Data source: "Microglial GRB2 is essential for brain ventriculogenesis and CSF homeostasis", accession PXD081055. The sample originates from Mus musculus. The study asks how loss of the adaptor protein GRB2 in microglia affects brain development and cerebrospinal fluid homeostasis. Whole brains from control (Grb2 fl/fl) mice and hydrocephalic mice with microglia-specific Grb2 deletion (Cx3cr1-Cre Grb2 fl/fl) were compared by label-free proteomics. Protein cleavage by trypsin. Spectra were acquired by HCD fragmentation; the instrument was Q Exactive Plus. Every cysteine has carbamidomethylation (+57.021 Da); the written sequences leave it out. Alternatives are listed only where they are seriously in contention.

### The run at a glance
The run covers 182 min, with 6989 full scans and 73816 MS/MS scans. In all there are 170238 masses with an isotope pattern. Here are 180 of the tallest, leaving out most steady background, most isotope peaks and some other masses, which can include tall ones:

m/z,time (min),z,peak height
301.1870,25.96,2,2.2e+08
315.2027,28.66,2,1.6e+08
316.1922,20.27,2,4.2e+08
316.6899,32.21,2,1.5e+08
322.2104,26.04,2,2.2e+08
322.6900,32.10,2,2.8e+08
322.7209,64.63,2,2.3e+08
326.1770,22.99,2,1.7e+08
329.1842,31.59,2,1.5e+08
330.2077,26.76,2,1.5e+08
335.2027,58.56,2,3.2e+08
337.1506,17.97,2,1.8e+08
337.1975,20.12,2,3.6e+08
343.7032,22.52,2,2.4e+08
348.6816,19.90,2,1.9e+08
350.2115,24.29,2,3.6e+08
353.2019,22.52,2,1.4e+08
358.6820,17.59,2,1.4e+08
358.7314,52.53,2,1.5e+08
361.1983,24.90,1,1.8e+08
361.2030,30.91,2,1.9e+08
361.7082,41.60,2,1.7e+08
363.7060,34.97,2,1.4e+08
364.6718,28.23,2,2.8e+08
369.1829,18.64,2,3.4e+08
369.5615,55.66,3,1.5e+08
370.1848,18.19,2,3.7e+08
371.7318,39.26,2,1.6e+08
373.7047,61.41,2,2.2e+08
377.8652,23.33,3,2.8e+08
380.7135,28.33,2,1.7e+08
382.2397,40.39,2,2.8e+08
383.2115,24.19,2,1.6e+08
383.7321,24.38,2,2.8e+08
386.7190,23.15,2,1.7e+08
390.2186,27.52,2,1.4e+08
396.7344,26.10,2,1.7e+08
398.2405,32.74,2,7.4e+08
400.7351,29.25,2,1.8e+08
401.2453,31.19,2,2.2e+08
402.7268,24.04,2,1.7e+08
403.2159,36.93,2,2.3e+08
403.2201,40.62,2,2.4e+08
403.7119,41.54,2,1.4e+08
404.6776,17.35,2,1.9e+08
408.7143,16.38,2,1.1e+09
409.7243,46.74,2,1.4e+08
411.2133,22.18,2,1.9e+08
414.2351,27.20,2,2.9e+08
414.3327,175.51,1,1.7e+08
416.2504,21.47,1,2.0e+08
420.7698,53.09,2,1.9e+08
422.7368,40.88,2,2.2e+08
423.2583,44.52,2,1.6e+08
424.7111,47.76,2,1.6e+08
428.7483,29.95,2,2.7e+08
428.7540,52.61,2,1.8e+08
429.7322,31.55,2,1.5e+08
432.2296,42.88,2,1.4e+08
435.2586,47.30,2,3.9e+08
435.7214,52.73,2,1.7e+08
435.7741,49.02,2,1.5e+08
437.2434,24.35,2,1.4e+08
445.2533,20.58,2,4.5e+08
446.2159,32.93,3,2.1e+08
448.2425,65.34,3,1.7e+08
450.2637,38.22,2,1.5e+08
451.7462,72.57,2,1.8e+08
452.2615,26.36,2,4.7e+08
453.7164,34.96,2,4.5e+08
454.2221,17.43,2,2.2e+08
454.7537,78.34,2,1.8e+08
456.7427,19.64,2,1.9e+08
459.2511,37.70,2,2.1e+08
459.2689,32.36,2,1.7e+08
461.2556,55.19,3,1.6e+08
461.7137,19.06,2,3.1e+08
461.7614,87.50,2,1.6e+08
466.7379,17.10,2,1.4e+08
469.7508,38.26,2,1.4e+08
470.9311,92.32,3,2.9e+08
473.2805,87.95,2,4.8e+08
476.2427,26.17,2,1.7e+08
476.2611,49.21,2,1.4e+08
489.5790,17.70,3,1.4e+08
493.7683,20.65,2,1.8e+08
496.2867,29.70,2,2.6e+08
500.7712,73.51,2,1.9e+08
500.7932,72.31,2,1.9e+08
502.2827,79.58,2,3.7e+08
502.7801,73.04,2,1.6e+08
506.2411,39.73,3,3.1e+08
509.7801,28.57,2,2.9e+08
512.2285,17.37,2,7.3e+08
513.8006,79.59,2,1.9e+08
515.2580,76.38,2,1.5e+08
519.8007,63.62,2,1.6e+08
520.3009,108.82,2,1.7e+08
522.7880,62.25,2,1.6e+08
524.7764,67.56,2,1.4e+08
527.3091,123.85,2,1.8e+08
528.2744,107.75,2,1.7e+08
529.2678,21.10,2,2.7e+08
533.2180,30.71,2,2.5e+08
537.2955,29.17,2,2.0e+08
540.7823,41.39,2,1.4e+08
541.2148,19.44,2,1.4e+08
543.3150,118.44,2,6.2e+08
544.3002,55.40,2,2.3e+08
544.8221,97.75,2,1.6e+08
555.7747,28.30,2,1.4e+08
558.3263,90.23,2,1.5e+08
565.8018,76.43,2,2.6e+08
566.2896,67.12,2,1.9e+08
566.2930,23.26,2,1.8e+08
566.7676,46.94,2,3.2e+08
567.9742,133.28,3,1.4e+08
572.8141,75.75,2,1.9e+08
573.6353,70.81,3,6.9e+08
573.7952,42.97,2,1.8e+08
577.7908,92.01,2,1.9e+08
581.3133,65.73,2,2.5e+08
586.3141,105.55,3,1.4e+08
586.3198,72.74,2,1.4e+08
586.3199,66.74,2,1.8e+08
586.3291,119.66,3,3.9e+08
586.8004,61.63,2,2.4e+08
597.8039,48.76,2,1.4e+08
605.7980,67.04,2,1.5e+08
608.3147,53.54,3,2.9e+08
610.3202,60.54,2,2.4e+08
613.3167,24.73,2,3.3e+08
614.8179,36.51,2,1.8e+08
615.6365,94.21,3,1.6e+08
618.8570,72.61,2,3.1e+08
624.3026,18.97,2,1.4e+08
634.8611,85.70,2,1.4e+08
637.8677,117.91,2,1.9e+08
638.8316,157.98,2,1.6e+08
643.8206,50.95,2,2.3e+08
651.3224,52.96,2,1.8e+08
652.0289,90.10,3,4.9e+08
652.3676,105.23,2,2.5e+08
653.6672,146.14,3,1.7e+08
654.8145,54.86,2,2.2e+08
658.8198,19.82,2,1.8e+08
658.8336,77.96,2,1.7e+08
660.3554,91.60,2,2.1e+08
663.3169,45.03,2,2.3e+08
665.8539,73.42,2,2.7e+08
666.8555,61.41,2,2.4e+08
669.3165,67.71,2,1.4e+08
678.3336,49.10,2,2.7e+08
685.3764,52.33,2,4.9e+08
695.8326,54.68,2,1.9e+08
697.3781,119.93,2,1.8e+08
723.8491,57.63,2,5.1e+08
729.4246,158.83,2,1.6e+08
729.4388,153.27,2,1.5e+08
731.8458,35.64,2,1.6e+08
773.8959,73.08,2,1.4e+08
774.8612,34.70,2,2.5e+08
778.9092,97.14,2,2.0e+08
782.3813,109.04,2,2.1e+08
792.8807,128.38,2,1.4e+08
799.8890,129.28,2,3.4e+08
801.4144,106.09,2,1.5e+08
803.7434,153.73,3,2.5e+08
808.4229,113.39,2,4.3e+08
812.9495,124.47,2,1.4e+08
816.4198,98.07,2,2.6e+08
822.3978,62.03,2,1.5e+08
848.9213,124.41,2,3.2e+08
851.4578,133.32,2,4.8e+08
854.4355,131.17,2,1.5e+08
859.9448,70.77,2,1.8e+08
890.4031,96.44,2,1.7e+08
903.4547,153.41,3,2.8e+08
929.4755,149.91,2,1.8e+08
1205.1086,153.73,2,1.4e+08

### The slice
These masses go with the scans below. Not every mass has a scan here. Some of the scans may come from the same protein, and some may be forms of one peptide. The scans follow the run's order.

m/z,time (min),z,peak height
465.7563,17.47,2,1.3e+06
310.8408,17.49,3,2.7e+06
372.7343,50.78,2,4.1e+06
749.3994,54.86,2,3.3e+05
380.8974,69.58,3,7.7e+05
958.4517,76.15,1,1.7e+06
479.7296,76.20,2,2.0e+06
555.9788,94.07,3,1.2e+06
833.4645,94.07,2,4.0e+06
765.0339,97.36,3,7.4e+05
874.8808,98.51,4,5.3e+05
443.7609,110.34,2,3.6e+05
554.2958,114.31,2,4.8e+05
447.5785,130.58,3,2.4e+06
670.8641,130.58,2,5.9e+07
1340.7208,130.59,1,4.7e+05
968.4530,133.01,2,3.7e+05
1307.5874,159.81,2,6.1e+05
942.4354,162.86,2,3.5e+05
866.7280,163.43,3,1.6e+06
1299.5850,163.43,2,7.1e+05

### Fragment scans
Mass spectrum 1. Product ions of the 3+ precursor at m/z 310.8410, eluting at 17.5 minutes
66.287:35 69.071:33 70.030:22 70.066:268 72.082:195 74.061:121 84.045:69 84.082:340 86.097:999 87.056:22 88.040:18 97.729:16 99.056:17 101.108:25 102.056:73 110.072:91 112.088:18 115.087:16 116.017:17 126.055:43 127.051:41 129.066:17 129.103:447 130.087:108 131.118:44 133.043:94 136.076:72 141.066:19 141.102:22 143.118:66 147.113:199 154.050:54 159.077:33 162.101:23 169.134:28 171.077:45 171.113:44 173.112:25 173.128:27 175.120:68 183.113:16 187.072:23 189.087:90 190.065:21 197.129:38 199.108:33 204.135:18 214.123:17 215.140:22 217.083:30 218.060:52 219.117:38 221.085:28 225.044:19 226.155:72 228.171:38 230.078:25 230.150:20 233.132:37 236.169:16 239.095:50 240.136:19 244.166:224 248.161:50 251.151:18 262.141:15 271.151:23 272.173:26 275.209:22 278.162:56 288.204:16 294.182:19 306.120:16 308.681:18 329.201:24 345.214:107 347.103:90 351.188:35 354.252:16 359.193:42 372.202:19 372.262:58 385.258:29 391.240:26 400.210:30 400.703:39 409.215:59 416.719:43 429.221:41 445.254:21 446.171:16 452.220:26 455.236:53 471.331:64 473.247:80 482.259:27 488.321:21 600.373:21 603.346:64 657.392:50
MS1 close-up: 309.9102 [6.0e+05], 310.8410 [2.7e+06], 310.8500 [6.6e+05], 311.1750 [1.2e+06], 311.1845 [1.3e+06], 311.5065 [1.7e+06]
Candidates, best first:
- LCGEVKPK 99%
Protein: Kinesin-like protein KIF21A (Kif21a, Q9QXL2)
Interpreted peaks:
m/z 70.07: immonium P
m/z 72.08: immonium V
m/z 74.06: y1++
m/z 84.05: immonium E-H2O
m/z 84.08: immonium K-NH3
m/z 86.10: immonium L/I
m/z 101.11: immonium K
m/z 102.06: immonium E
m/z 129.10: y1-H2O
m/z 130.09: y1-NH3
m/z 133.04: immonium C(cam)
m/z 147.11: y1
m/z 226.16: y2-H2O
m/z 236.17: y4++
m/z 244.17: y2
m/z 329.20: y6++
m/z 347.10: internal CGE
m/z 354.25: y3-H2O
m/z 372.26: y3
m/z 400.21: y7-H2O++
m/z 400.70: y7-NH3++
m/z 409.22: y7++
m/z 446.17: internal CGEV
m/z 471.33: y4
m/z 600.37: y5
m/z 657.39: y6

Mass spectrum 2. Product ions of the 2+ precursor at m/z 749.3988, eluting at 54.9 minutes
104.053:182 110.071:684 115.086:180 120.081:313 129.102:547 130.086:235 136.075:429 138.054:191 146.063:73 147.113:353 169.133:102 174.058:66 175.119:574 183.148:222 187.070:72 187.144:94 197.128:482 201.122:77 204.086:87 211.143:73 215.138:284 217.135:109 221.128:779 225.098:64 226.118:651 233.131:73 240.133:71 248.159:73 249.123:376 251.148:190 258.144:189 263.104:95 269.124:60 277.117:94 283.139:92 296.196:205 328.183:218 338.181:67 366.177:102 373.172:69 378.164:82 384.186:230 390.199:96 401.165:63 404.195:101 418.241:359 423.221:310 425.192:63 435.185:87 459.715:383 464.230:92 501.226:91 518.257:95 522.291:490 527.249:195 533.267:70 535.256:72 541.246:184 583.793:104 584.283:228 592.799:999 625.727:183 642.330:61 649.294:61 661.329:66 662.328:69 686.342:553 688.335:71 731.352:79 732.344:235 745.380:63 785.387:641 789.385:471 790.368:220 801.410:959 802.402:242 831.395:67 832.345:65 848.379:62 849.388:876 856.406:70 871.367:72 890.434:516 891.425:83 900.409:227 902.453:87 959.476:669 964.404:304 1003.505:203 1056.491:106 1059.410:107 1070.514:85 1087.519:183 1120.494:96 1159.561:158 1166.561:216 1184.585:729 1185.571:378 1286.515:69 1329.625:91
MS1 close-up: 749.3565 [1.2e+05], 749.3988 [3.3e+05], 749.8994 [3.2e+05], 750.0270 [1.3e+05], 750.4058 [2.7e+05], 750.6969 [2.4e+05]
Candidates, best first:
- LTVPQGTPSVQQDK 99%
Protein: Kinesin-like protein KIF21A (Kif21a, Q9QXL2)
Interpreted peaks:
m/z 129.10: y1-H2O
m/z 130.09: y1-NH3
m/z 147.11: y1
m/z 187.14: a2
m/z 197.13: b2-H2O
m/z 215.14: b2
m/z 283.14: internal PQG
m/z 296.20: b3-H2O
m/z 373.17: y3-NH3
m/z 384.19: internal PQGT
m/z 390.20: y3
m/z 501.23: y4-NH3
m/z 518.26: y4
m/z 522.29: b5-NH3
m/z 583.79: y11-H2O++
m/z 584.28: y11-NH3++
m/z 592.80: y11++
m/z 642.33: y12++
m/z 686.34: y6-H2O
m/z 801.41: y7
m/z 902.45: y8
m/z 959.48: y9
m/z 1070.51: y10-NH3
m/z 1087.52: y10
m/z 1166.56: y11-H2O
m/z 1184.59: y11

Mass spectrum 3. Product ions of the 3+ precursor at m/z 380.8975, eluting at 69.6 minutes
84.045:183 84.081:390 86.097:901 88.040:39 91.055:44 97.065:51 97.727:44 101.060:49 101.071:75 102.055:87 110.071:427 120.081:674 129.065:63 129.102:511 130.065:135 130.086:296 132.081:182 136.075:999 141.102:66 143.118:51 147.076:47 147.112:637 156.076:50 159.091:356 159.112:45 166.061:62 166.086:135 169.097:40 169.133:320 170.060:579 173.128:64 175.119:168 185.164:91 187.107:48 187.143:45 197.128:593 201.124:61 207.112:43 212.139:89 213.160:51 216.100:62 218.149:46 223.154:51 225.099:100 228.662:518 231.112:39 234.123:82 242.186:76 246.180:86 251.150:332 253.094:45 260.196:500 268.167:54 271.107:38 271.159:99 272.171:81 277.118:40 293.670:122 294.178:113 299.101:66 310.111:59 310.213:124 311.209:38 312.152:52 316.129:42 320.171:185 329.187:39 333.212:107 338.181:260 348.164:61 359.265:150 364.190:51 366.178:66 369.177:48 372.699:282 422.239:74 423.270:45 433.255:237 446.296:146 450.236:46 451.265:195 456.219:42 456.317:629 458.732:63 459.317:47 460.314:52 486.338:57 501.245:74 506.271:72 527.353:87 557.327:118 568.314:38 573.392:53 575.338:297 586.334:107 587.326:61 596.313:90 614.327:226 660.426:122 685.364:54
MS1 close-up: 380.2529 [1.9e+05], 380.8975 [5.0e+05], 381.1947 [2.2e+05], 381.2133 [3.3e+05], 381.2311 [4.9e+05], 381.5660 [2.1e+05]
Candidates, best first:
- LHSLYAPVIK 99%
Protein: Phosphatidylinositol 3,4,5-trisphosphate-dependent Rac exchanger 1 protein (Prex1, Q69ZK0)
Interpreted peaks:
m/z 84.08: immonium K-NH3
m/z 86.10: immonium L/I
m/z 110.07: immonium H
m/z 129.10: y1-H2O
m/z 130.09: y1-NH3
m/z 136.08: immonium Y
m/z 141.10: internal AP-CO
m/z 147.11: y1
m/z 169.10: internal AP
m/z 169.13: internal PV-CO
m/z 173.13: internal SL-CO
m/z 185.16: internal VI-CO
m/z 197.13: internal PV
m/z 201.12: internal SL
m/z 213.16: internal VI
m/z 223.15: a2
m/z 225.10: internal HS
m/z 228.66: y4++
m/z 242.19: y2-H2O
m/z 251.15: b2
m/z 260.20: y2
m/z 268.17: internal APV
m/z 310.21: internal PVI
m/z 320.17: b3-H2O
m/z 338.18: b3
m/z 359.27: y3
m/z 423.27: a4
m/z 433.26: b4-H2O
m/z 451.27: b4
m/z 456.32: y4
m/z 501.25: internal HSLY
m/z 527.35: y5
m/z 586.33: a5
m/z 596.31: b5-H2O
m/z 614.33: b5
m/z 685.36: b6

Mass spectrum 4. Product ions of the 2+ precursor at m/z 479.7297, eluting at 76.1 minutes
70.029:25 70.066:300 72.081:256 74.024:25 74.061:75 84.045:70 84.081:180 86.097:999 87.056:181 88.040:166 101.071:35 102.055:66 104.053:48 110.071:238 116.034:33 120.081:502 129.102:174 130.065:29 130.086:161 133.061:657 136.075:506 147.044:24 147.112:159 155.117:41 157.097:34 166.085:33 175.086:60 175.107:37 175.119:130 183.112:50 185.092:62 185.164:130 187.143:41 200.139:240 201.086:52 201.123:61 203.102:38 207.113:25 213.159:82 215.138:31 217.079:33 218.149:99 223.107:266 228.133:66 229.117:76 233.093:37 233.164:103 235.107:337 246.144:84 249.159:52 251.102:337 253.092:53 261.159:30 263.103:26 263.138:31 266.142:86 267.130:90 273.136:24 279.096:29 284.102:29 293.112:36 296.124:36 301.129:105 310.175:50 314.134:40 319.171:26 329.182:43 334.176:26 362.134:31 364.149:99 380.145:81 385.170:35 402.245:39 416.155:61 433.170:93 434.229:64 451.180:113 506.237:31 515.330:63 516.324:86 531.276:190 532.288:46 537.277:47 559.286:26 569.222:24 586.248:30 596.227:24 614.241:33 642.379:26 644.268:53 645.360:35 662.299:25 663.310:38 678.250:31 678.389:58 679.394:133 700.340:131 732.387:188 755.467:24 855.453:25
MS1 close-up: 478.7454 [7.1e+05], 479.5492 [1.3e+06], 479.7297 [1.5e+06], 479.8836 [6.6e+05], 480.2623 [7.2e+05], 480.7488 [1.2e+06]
Candidates, best first:
- SYEAYVLN 99%
Protein: Sodium/potassium-transporting ATPase subunit beta-1 (Atp1b1, P14094)
Interpreted peaks:
m/z 72.08: immonium V
m/z 84.05: immonium E-H2O
m/z 86.10: immonium L/I
m/z 87.06: immonium N
m/z 102.06: immonium E
m/z 116.03: y1-NH3
m/z 133.06: y1
m/z 136.08: immonium Y
m/z 223.11: a2
m/z 228.13: y2-H2O
m/z 229.12: y2-NH3
m/z 233.09: b2-H2O
m/z 246.14: y2
m/z 251.10: b2
m/z 334.18: internal AYV
m/z 362.13: b3-H2O
m/z 364.15: internal YEA
m/z 380.15: b3
m/z 433.17: b4-H2O
m/z 451.18: b4
m/z 586.25: a5
m/z 614.24: b5

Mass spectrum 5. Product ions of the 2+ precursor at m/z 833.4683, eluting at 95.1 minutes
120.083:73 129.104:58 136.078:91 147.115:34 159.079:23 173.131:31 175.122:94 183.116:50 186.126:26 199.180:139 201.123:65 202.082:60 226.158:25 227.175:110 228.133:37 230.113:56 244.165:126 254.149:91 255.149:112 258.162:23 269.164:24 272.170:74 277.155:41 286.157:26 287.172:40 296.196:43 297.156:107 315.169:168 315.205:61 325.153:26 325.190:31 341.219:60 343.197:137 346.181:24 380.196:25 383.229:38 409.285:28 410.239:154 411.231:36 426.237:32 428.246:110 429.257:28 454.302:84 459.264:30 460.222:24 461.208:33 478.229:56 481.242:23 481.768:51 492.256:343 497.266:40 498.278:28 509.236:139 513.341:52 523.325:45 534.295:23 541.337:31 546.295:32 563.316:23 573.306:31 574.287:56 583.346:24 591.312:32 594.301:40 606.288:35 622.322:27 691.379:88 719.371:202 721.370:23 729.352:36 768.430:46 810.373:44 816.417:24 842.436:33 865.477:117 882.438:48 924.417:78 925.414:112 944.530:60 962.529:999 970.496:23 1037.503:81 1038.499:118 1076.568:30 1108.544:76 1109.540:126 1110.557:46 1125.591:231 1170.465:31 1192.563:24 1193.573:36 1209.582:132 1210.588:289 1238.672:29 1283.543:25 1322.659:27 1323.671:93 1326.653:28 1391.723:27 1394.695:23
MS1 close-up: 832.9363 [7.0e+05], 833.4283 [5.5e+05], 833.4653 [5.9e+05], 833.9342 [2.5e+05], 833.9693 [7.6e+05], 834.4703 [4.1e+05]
Candidates, best first:
- LINSLYPPGQEPIPK 99%
Protein: Transgelin-3 (Tagln3, Q9R1Q8)
Interpreted peaks:
m/z 136.08: immonium Y
m/z 147.12: y1
m/z 199.18: a2
m/z 227.18: b2
m/z 244.17: y2
m/z 341.22: b3
m/z 410.24: b4-H2O
m/z 428.25: b4
m/z 454.30: y4
m/z 478.23: internal NSLY
m/z 481.77: y9++
m/z 509.24: internal PPGQE
m/z 513.34: a5
m/z 523.33: b5-H2O
m/z 541.34: b5
m/z 583.35: y5
m/z 606.29: internal PPGQEP
m/z 622.32: internal PGQEPI
m/z 768.43: y7
m/z 865.48: y8
m/z 962.53: y9
m/z 1125.59: y10
m/z 1238.67: y11

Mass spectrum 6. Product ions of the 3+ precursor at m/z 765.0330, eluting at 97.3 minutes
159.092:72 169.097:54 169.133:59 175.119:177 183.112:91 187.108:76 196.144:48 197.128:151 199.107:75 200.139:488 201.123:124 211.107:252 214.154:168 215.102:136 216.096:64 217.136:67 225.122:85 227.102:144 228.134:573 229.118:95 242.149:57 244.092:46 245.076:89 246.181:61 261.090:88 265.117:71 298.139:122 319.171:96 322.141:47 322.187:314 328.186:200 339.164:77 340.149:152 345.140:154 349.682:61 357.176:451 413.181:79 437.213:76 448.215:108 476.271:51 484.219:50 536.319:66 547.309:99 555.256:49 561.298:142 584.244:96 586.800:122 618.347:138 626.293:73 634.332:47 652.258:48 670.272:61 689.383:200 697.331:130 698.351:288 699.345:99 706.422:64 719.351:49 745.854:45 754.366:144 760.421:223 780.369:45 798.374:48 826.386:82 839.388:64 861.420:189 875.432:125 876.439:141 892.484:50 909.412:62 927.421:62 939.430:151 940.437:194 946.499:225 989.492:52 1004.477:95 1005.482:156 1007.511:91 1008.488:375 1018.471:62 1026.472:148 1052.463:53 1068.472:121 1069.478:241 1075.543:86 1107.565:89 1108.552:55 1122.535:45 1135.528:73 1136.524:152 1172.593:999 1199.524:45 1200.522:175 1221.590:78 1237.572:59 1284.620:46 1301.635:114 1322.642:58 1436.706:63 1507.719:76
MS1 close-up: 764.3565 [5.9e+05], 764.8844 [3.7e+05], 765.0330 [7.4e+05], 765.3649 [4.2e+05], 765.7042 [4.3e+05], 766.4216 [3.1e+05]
Candidates, best first:
- QLDENSVANTNVFYHIEGSR 99%
Protein: Phosphatidylinositol 3,4,5-trisphosphate-dependent Rac exchanger 1 protein (Prex1, Q69ZK0)
Interpreted peaks:
m/z 175.12: y1
m/z 214.15: a2
m/z 216.10: y4-NH3++
m/z 225.12: b2-NH3
m/z 242.15: b2
m/z 319.17: y3
m/z 339.16: b3-H2O
m/z 340.15: b3-NH3
m/z 349.68: y6++
m/z 357.18: b3
m/z 437.21: internal HIEG
m/z 448.22: y4
m/z 561.30: y5
m/z 670.27: b6-NH3
m/z 698.35: y6
m/z 745.85: y13-NH3++
m/z 754.37: y13++
m/z 839.39: b8-H2O
m/z 861.42: y7
m/z 1008.49: y8
m/z 1026.47: y18++
m/z 1107.57: y9
m/z 1221.59: y10
m/z 1322.64: y11
m/z 1507.72: y13
Likely interfering peptide: NLEPEWAAAATEVK (2+, m/z 764.89): b2 228.13, y2 246.18, y4 476.27, y5 547.31, y6 618.35, y7 689.38, y8 760.42, y9 946.50, y10 1075.54, y11 1172.59, y12 1301.64

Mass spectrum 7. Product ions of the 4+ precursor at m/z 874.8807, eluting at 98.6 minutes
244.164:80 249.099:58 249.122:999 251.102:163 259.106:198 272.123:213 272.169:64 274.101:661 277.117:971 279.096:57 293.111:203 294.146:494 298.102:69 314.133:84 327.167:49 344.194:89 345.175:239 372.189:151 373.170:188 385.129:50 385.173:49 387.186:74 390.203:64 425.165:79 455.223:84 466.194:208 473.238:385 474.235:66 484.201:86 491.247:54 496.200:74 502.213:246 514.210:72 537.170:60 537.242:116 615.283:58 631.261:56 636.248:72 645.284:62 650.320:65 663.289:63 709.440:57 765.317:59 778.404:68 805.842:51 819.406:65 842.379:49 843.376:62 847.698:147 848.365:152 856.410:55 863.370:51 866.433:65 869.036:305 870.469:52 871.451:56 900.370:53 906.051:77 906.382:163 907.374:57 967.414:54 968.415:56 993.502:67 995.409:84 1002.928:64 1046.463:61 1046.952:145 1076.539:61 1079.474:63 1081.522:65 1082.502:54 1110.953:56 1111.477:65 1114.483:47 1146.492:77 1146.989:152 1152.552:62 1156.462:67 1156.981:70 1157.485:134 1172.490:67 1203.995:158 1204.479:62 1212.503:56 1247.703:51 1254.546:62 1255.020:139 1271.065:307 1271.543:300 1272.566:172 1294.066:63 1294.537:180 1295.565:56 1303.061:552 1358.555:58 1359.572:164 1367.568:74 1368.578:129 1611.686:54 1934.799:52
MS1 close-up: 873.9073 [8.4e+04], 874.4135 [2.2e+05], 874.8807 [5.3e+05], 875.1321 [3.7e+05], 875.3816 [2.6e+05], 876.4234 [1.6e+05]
Candidates, best first:
- EFITGDVEPTDAESAWHSENEEEDKLAGDM(ox)K with an M+1 precursor 99%
Protein: Nucleosome assembly protein 1-like 4 (Nap1l4, Q78ZA7)
Interpreted peaks:
m/z 249.12: a2
m/z 259.11: b2-H2O
m/z 272.12: internal GDV
m/z 274.10: internal TGD
m/z 277.12: b2
m/z 294.15: y2
m/z 314.13: internal PTD
m/z 345.18: y3-CH4SO
m/z 372.19: b3-H2O
m/z 373.17: internal EDK
m/z 385.17: internal PTDA
m/z 387.19: internal ITGD
m/z 390.20: b3
m/z 466.19: y4
m/z 473.24: b4-H2O
m/z 491.25: b4
m/z 502.21: internal EEDK
m/z 514.21: internal PTDAE
m/z 537.24: y5
m/z 645.28: y16+++
m/z 650.32: y6
m/z 663.29: b6
m/z 778.40: y7
m/z 805.84: y14++
m/z 869.04: y23+++
m/z 967.41: y16++
m/z 1002.93: y17++
m/z 1046.46: y18++
m/z 1110.95: y19++
m/z 1114.48: y20-CH4SO++
m/z 1146.49: y20++
m/z 1146.99: y20++ isotope
m/z 1204.00: y21++
m/z 1254.55: y22++
m/z 1294.07: y23-H2O++
m/z 1294.54: y23-NH3++
m/z 1303.06: y23++
m/z 1358.56: y24-H2O++
m/z 1359.57: b24++
m/z 1367.57: y24++

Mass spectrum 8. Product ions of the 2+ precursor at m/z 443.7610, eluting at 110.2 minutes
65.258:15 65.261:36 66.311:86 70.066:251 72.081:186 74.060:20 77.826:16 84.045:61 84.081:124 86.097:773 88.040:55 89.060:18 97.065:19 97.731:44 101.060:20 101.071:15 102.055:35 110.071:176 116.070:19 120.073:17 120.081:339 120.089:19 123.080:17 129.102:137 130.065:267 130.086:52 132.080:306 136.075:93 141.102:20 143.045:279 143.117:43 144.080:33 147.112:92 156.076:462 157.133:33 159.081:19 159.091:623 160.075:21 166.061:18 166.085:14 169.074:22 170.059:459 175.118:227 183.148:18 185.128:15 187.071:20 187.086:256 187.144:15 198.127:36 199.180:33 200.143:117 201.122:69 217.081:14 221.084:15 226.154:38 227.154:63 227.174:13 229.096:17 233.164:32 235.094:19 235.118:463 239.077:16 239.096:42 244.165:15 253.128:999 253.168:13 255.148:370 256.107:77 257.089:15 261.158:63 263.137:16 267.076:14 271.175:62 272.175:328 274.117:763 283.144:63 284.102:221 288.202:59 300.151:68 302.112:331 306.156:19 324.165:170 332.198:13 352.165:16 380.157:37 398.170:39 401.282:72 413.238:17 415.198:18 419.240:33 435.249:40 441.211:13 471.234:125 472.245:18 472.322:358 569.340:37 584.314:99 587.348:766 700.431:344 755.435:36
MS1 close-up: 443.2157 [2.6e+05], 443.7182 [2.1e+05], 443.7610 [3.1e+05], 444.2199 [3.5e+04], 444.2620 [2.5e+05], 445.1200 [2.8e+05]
Candidates, best first:
- WLDALIR 99%
Protein: Phosphatidylinositol 3,4,5-trisphosphate-dependent Rac exchanger 1 protein (Prex1, Q69ZK0)
Interpreted peaks:
m/z 86.10: immonium L/I
m/z 88.04: immonium D
m/z 159.09: immonium W
m/z 175.12: y1
m/z 271.18: y2-NH3
m/z 272.18: a2
m/z 288.20: y2
m/z 401.28: y3
m/z 413.24: internal LDAL
m/z 415.20: b3
m/z 435.25: parent-NH3++
m/z 472.32: y4
m/z 569.34: y5-H2O
m/z 587.35: y5
m/z 700.43: y6

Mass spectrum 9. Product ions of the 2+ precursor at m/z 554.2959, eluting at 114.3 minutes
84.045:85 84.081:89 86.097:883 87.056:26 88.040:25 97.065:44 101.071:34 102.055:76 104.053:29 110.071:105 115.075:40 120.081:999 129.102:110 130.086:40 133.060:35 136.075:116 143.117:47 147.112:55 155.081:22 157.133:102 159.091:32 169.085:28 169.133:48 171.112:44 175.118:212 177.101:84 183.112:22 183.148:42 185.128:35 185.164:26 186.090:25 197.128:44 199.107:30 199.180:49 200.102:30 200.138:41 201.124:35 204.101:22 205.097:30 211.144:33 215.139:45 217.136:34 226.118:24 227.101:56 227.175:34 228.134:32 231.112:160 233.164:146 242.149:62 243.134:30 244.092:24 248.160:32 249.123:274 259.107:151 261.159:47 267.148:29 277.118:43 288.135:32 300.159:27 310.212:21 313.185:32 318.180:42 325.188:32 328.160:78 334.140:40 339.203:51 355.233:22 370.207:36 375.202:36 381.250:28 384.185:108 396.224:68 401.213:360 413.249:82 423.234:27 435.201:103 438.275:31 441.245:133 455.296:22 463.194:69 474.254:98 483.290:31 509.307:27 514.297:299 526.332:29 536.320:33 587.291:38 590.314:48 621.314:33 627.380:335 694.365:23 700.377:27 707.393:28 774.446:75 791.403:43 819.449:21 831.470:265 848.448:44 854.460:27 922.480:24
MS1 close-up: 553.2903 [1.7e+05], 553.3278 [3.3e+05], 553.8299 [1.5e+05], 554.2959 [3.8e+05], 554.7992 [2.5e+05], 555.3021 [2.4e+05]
Candidates, best first:
- EFGFIIPER 99%
Protein: 5-oxoprolinase (Oplah, Q8K010)
Interpreted peaks:
m/z 84.05: immonium E-H2O
m/z 86.10: immonium L/I
m/z 102.06: a1
m/z 120.08: immonium F
m/z 175.12: y1
m/z 177.10: internal FG-CO
m/z 183.15: internal IP-CO
m/z 199.11: internal PE-CO
m/z 199.18: internal II-CO
m/z 205.10: internal FG
m/z 211.14: internal IP
m/z 227.10: internal PE
m/z 227.18: internal II
m/z 233.16: internal FI-CO
m/z 249.12: a2
m/z 259.11: b2-H2O
m/z 261.16: internal FI
m/z 277.12: b2
m/z 318.18: internal GFI
m/z 334.14: b3
m/z 384.19: y3-NH3
m/z 401.21: y3
m/z 463.19: b4-H2O
m/z 514.30: y4
m/z 627.38: y5
m/z 774.45: y6
m/z 831.47: y7

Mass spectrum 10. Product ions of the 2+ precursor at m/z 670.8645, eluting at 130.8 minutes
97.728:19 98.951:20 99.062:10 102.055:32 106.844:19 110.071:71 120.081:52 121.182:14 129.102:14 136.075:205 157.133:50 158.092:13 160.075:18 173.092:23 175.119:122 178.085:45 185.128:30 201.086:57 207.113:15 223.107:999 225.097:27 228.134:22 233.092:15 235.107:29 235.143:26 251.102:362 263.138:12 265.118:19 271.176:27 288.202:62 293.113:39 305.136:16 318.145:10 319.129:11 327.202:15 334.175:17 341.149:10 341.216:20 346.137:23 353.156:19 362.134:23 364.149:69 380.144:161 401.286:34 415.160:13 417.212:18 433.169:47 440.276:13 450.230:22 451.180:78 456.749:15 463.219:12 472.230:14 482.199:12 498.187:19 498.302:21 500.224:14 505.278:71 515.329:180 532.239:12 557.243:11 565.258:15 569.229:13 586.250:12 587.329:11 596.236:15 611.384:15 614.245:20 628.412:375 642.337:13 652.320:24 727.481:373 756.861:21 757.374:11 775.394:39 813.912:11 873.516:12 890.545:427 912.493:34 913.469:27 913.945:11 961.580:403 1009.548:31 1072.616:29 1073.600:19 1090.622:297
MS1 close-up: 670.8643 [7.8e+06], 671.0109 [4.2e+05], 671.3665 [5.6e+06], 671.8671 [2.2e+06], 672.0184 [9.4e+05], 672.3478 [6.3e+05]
Against scan 4, this peptide measures about 382.27 Da heavier. Shared peaks include that scan's b2, b3, b4 and b5. Moved by the same mass: that scan's y1 to 515.33 (y4 here), y2 to 628.41 (y5 here).
Candidates, best first:
- SYEAYVLNIIR 99%
Protein: Sodium/potassium-transporting ATPase subunit beta-1 (Atp1b1, P14094)
Interpreted peaks:
m/z 102.06: immonium E
m/z 136.08: immonium Y
m/z 158.09: y1-NH3
m/z 173.09: internal EA-CO
m/z 175.12: y1
m/z 201.09: internal EA
m/z 207.11: internal AY-CO
m/z 223.11: a2
m/z 228.13: internal LN
m/z 233.09: b2-H2O
m/z 235.11: internal AY
m/z 235.14: internal YV-CO
m/z 251.10: b2
m/z 263.14: internal YV
m/z 265.12: internal YE-CO
m/z 271.18: y2-NH3
m/z 288.20: y2
m/z 293.11: internal YE
m/z 327.20: internal VLN
m/z 334.18: internal AYV
m/z 341.22: internal LNI
m/z 346.14: internal YEA-H2O
m/z 362.13: b3-H2O
m/z 364.15: internal YEA
m/z 380.14: b3
m/z 401.29: y3
m/z 433.17: b4-H2O
m/z 451.18: b4
m/z 463.22: internal EAYV
m/z 498.30: y4-NH3
m/z 515.33: y4
m/z 586.25: a5
m/z 596.24: b5-H2O
m/z 611.38: y5-NH3
m/z 614.25: b5
m/z 628.41: y5
m/z 727.48: y6
m/z 873.52: y7-NH3
m/z 890.55: y7
m/z 961.58: y8
m/z 1072.62: y9-H2O
m/z 1073.60: y9-NH3
m/z 1090.62: y9

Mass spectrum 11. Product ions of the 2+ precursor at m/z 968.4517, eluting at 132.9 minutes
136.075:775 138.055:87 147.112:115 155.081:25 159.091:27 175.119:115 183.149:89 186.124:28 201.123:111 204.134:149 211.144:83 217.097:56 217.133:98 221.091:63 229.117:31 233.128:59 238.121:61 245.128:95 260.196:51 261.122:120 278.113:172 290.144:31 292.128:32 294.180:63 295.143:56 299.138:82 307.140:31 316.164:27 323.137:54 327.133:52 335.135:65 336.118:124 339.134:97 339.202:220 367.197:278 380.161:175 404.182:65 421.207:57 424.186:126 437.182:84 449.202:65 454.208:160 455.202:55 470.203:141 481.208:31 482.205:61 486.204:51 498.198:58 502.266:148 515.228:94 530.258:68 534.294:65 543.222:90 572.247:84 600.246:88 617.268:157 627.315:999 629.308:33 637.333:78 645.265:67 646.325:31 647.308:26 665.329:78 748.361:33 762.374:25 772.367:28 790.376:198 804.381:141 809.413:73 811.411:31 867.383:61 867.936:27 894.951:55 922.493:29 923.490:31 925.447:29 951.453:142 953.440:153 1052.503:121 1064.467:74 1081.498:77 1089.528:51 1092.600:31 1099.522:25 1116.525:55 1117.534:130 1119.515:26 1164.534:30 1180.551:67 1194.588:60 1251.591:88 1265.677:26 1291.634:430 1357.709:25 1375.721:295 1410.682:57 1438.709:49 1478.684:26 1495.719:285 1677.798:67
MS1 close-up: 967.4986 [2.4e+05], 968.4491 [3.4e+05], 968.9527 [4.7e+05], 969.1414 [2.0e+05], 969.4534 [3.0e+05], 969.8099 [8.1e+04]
Candidates, best first:
- GGYYGFPLQYYPYYGK 99%
Protein: Sodium/potassium-transporting ATPase subunit beta-1 (Atp1b1, P14094)
Interpreted peaks:
m/z 136.08: immonium Y
m/z 147.11: y1
m/z 183.15: internal PL-CO
m/z 186.12: y2-H2O
m/z 204.13: y2
m/z 211.14: internal PL
m/z 217.13: internal FP-CO
m/z 221.09: internal GY
m/z 233.13: internal YP-CO
m/z 245.13: internal FP
m/z 261.12: internal YP
m/z 278.11: b3
m/z 292.13: internal QY
m/z 299.14: internal YY-CO
m/z 327.13: internal YY
m/z 339.20: internal PLQ
m/z 367.20: y3
m/z 424.19: internal YYP
m/z 470.20: a5
m/z 481.21: internal PYYG
m/z 498.20: b5
m/z 502.27: internal PLQY
m/z 530.26: y4
m/z 617.27: a6
m/z 627.32: y5
m/z 645.27: b6
m/z 646.33: y10++
m/z 665.33: internal PLQYY
m/z 748.36: y12++
m/z 790.38: y6
m/z 953.44: y7
m/z 1064.47: y8-NH3
m/z 1081.50: y8
m/z 1194.59: y9
m/z 1291.63: y10
m/z 1438.71: y11
m/z 1478.68: y12-NH3
m/z 1495.72: y12

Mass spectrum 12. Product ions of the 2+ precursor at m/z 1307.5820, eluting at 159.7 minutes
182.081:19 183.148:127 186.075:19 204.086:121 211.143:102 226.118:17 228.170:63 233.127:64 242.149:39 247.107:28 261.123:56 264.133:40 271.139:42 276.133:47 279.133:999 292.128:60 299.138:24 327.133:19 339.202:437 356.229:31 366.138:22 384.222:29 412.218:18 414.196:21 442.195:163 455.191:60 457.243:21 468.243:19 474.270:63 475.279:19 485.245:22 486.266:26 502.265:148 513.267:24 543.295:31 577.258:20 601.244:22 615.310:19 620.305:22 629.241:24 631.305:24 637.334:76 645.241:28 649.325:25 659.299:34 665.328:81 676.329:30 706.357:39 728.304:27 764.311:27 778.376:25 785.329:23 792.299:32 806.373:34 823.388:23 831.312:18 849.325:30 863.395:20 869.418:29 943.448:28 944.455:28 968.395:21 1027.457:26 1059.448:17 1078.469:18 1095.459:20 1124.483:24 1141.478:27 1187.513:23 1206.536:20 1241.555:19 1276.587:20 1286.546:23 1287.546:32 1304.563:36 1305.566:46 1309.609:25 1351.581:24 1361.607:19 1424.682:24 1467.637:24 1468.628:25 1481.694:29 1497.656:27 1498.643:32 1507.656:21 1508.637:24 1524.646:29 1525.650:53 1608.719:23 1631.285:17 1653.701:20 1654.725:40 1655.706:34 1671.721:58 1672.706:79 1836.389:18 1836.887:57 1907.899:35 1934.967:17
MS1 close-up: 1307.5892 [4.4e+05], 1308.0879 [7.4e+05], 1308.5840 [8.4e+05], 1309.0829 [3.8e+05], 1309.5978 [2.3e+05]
Candidates, best first:
- VGNIEYFGM(ox)GGYYGFPLQYYPY 99%
Protein: Sodium/potassium-transporting ATPase subunit beta-1 (Atp1b1, P14094)
Interpreted peaks:
m/z 182.08: y1
m/z 261.12: y2-H2O
m/z 271.14: b3
m/z 279.13: y2
m/z 339.20: internal PLQ
m/z 356.23: a4
m/z 384.22: b4
m/z 414.20: internal GNIE
m/z 442.20: y3
m/z 455.19: internal QYY
m/z 486.27: internal FPLQ
m/z 502.27: internal PLQY
m/z 513.27: b5
m/z 659.30: b6-NH3
m/z 665.33: internal PLQYY
m/z 676.33: b6
m/z 806.37: b7-NH3
m/z 823.39: b7
m/z 863.40: b8-NH3
m/z 943.45: y7
m/z 944.46: y7 isotope
m/z 1027.46: b9
m/z 1124.48: b11-NH3
m/z 1141.48: b11
m/z 1286.55: b12-H2O
m/z 1287.55: b12-NH3
m/z 1304.56: b12
m/z 1305.57: b12 isotope
m/z 1467.64: b13
m/z 1524.65: b14
m/z 1653.70: b15-H2O
m/z 1671.72: b15

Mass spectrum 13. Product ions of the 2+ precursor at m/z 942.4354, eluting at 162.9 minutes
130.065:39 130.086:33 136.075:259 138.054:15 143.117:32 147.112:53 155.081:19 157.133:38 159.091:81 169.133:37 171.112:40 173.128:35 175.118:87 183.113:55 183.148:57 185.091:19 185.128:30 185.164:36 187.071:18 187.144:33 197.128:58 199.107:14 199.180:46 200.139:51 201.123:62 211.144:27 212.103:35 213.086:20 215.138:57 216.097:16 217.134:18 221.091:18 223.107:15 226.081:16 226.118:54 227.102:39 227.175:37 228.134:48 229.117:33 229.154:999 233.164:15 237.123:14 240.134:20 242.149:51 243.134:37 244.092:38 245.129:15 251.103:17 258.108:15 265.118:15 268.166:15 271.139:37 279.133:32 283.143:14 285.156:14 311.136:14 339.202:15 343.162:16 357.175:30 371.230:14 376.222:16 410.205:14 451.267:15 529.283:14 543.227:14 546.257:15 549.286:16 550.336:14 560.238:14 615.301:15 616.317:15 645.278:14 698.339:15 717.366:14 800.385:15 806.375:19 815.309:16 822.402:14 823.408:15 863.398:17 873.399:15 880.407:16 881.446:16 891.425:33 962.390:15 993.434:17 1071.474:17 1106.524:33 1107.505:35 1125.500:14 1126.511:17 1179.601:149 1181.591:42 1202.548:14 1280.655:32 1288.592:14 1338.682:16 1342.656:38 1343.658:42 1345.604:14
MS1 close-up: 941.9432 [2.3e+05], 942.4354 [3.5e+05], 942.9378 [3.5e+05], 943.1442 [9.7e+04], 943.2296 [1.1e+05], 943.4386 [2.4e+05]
Candidates, best first:
- VGNIEYFGMGGYYGFPL 99%
Protein: Sodium/potassium-transporting ATPase subunit beta-1 (Atp1b1, P14094)
Interpreted peaks:
m/z 136.08: immonium Y
m/z 211.14: y2-H2O
m/z 229.15: y2
m/z 271.14: b3
m/z 285.16: internal GNI
m/z 357.18: internal NIE
m/z 376.22: y3
m/z 806.38: b7-NH3
m/z 823.41: b7
m/z 863.40: b8-NH3
m/z 873.40: y8
m/z 880.41: b8
m/z 993.43: b9-H2O
m/z 1107.51: b11-H2O
m/z 1125.50: b11
m/z 1126.51: b11 isotope
m/z 1288.59: b12

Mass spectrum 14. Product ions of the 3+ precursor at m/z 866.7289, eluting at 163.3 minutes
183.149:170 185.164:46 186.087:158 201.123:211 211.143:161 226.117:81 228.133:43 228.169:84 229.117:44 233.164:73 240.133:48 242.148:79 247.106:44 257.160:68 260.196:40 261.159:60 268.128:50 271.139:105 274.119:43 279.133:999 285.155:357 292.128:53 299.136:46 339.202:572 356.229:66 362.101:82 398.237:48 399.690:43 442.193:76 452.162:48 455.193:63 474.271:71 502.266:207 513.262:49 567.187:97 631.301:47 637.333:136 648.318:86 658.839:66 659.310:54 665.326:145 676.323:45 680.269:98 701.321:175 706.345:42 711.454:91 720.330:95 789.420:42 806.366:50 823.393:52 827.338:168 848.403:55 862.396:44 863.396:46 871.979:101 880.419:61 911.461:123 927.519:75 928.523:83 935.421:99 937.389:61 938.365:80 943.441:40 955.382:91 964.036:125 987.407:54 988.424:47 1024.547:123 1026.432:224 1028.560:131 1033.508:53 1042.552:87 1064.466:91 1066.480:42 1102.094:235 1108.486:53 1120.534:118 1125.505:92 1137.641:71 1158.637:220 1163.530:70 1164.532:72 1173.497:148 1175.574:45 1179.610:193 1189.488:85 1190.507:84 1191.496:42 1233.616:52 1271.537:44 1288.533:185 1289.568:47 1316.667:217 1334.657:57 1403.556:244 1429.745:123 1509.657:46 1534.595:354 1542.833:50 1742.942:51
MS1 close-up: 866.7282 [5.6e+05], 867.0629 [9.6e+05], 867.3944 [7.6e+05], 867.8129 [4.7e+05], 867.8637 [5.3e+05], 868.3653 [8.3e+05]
Against scan 12, this peptide measures about 15.98 Da lighter. Shared peaks include scan 12's b3, b5, b6, b7, y2, y3 and y7. Shifted by that mass: that scan's b11 to 1125.51.
Candidates, best first:
- VGNIEYFGMGGYYGFPLQYYPY 90%
Protein: Sodium/potassium-transporting ATPase subunit beta-1 (Atp1b1, P14094)
Interpreted peaks:
m/z 271.14: b3
m/z 279.13: y2
m/z 442.19: y3
m/z 513.26: b5
m/z 659.31: b6-NH3
m/z 676.32: b6
m/z 806.37: b7-NH3
m/z 823.39: b7
m/z 862.40: b8-H2O
m/z 863.40: b8-NH3
m/z 880.42: b8
m/z 943.44: y7
m/z 1108.49: b11-NH3
m/z 1125.51: b11
m/z 1271.54: b12-NH3
m/z 1288.53: b12

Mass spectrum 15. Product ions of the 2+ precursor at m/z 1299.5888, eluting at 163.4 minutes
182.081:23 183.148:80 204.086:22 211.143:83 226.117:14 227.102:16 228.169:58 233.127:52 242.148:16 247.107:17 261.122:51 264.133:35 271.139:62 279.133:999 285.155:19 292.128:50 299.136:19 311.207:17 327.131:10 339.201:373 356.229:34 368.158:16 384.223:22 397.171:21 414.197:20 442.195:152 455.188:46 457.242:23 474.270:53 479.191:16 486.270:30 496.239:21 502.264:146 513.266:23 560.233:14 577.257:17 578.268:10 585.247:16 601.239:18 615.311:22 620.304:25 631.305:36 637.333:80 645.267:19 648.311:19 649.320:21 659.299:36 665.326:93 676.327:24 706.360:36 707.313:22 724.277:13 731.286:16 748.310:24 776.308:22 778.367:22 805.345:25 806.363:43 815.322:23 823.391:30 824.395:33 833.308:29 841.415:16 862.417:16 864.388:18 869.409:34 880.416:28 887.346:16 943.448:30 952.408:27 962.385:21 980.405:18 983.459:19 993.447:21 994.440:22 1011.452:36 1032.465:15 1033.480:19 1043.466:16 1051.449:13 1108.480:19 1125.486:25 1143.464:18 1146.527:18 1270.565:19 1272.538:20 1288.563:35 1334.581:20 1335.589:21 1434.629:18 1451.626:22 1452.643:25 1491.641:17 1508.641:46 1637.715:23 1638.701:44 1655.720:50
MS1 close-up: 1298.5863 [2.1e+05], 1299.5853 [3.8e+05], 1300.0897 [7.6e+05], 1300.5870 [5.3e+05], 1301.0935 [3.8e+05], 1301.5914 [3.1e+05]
The same neutral mass as scan 14, in a different charge state and at about the same time. Shared peaks include scan 14's b5, b6, b7, b8, b11, y2, y3 and y7.
Candidates, best first:
- VGNIEYFGMGGYYGFPLQYYPY 99%
Protein: Sodium/potassium-transporting ATPase subunit beta-1 (Atp1b1, P14094)
Interpreted peaks:
m/z 182.08: y1
m/z 183.15: internal PL-CO
m/z 211.14: internal PL
m/z 242.15: internal LQ
m/z 261.12: y2-H2O
m/z 264.13: internal QY-CO
m/z 271.14: b3
m/z 279.13: y2
m/z 285.16: internal GNI
m/z 292.13: internal QY
m/z 299.14: internal YY-CO
m/z 327.13: internal YY
m/z 339.20: internal PLQ
m/z 356.23: a4
m/z 368.16: internal YFG
m/z 384.22: b4
m/z 414.20: internal GNIE
m/z 442.20: y3
m/z 455.19: internal QYY
m/z 486.27: internal FPLQ
m/z 496.24: b5-NH3
m/z 502.26: internal PLQY
m/z 513.27: b5
m/z 659.30: b6-NH3
m/z 665.33: internal PLQYY
m/z 676.33: b6
m/z 806.36: b7-NH3
m/z 823.39: b7
m/z 862.42: b8-H2O
m/z 880.42: b8
m/z 943.45: y7
m/z 983.46: a9
m/z 993.45: b9-H2O
m/z 994.44: b9-NH3
m/z 1011.45: b9
m/z 1051.45: b10-NH3
m/z 1108.48: b11-NH3
m/z 1125.49: b11
m/z 1270.57: b12-H2O
m/z 1288.56: b12
m/z 1451.63: b13
m/z 1491.64: b14-NH3
m/z 1508.64: b14
m/z 1637.72: b15-H2O
m/z 1638.70: b15-NH3
m/z 1655.72: b15

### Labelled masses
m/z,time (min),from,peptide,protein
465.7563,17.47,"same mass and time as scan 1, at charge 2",LCGEVKPK,Kif21a
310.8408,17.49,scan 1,LCGEVKPK,Kif21a
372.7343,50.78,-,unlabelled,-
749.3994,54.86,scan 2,LTVPQGTPSVQQDK,Kif21a
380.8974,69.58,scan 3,LHSLYAPVIK,Prex1
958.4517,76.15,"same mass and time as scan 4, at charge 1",SYEAYVLN,Atp1b1
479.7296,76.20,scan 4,SYEAYVLN,Atp1b1
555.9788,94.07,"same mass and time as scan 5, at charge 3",LINSLYPPGQEPIPK,Tagln3
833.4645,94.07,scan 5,LINSLYPPGQEPIPK,Tagln3
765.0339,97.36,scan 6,QLDENSVANTNVFYHIEGSR,Prex1
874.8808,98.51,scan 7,EFITGDVEPTDAESAWHSENEEEDKLAGDM(ox)K with an M+1 precursor,Nap1l4
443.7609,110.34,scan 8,WLDALIR,Prex1
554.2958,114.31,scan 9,EFGFIIPER,Oplah
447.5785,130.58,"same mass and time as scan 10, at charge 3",SYEAYVLNIIR,Atp1b1
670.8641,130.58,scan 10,SYEAYVLNIIR,Atp1b1
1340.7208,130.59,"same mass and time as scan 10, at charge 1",SYEAYVLNIIR,Atp1b1
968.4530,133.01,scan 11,GGYYGFPLQYYPYYGK,Atp1b1
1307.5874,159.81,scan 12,VGNIEYFGM(ox)GGYYGFPLQYYPY,Atp1b1
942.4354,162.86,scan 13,VGNIEYFGMGGYYGFPL,Atp1b1
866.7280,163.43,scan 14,VGNIEYFGMGGYYGFPLQYYPY,Atp1b1
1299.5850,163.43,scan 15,VGNIEYFGMGGYYGFPLQYYPY,Atp1b1

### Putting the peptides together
- Scans 1 and 2: 2 peptides of Kinesin-like protein KIF21A (Kif21a, Q9QXL2). These scans cover residues 1145-1152 and 1292-1305 of its 1672 residues.
- Scans 3, 6 and 8: 3 peptides of Phosphatidylinositol 3,4,5-trisphosphate-dependent Rac exchanger 1 protein (Prex1, Q69ZK0). These scans cover residues 378-384, 516-525 and 1406-1425 of its 1650 residues.
- Scans 4, 10, 11, 12, 13, 14 and 15: 5 peptides of Sodium/potassium-transporting ATPase subunit beta-1 (Atp1b1, P14094). These scans cover residues 97-107 and 225-249 of its 304 residues.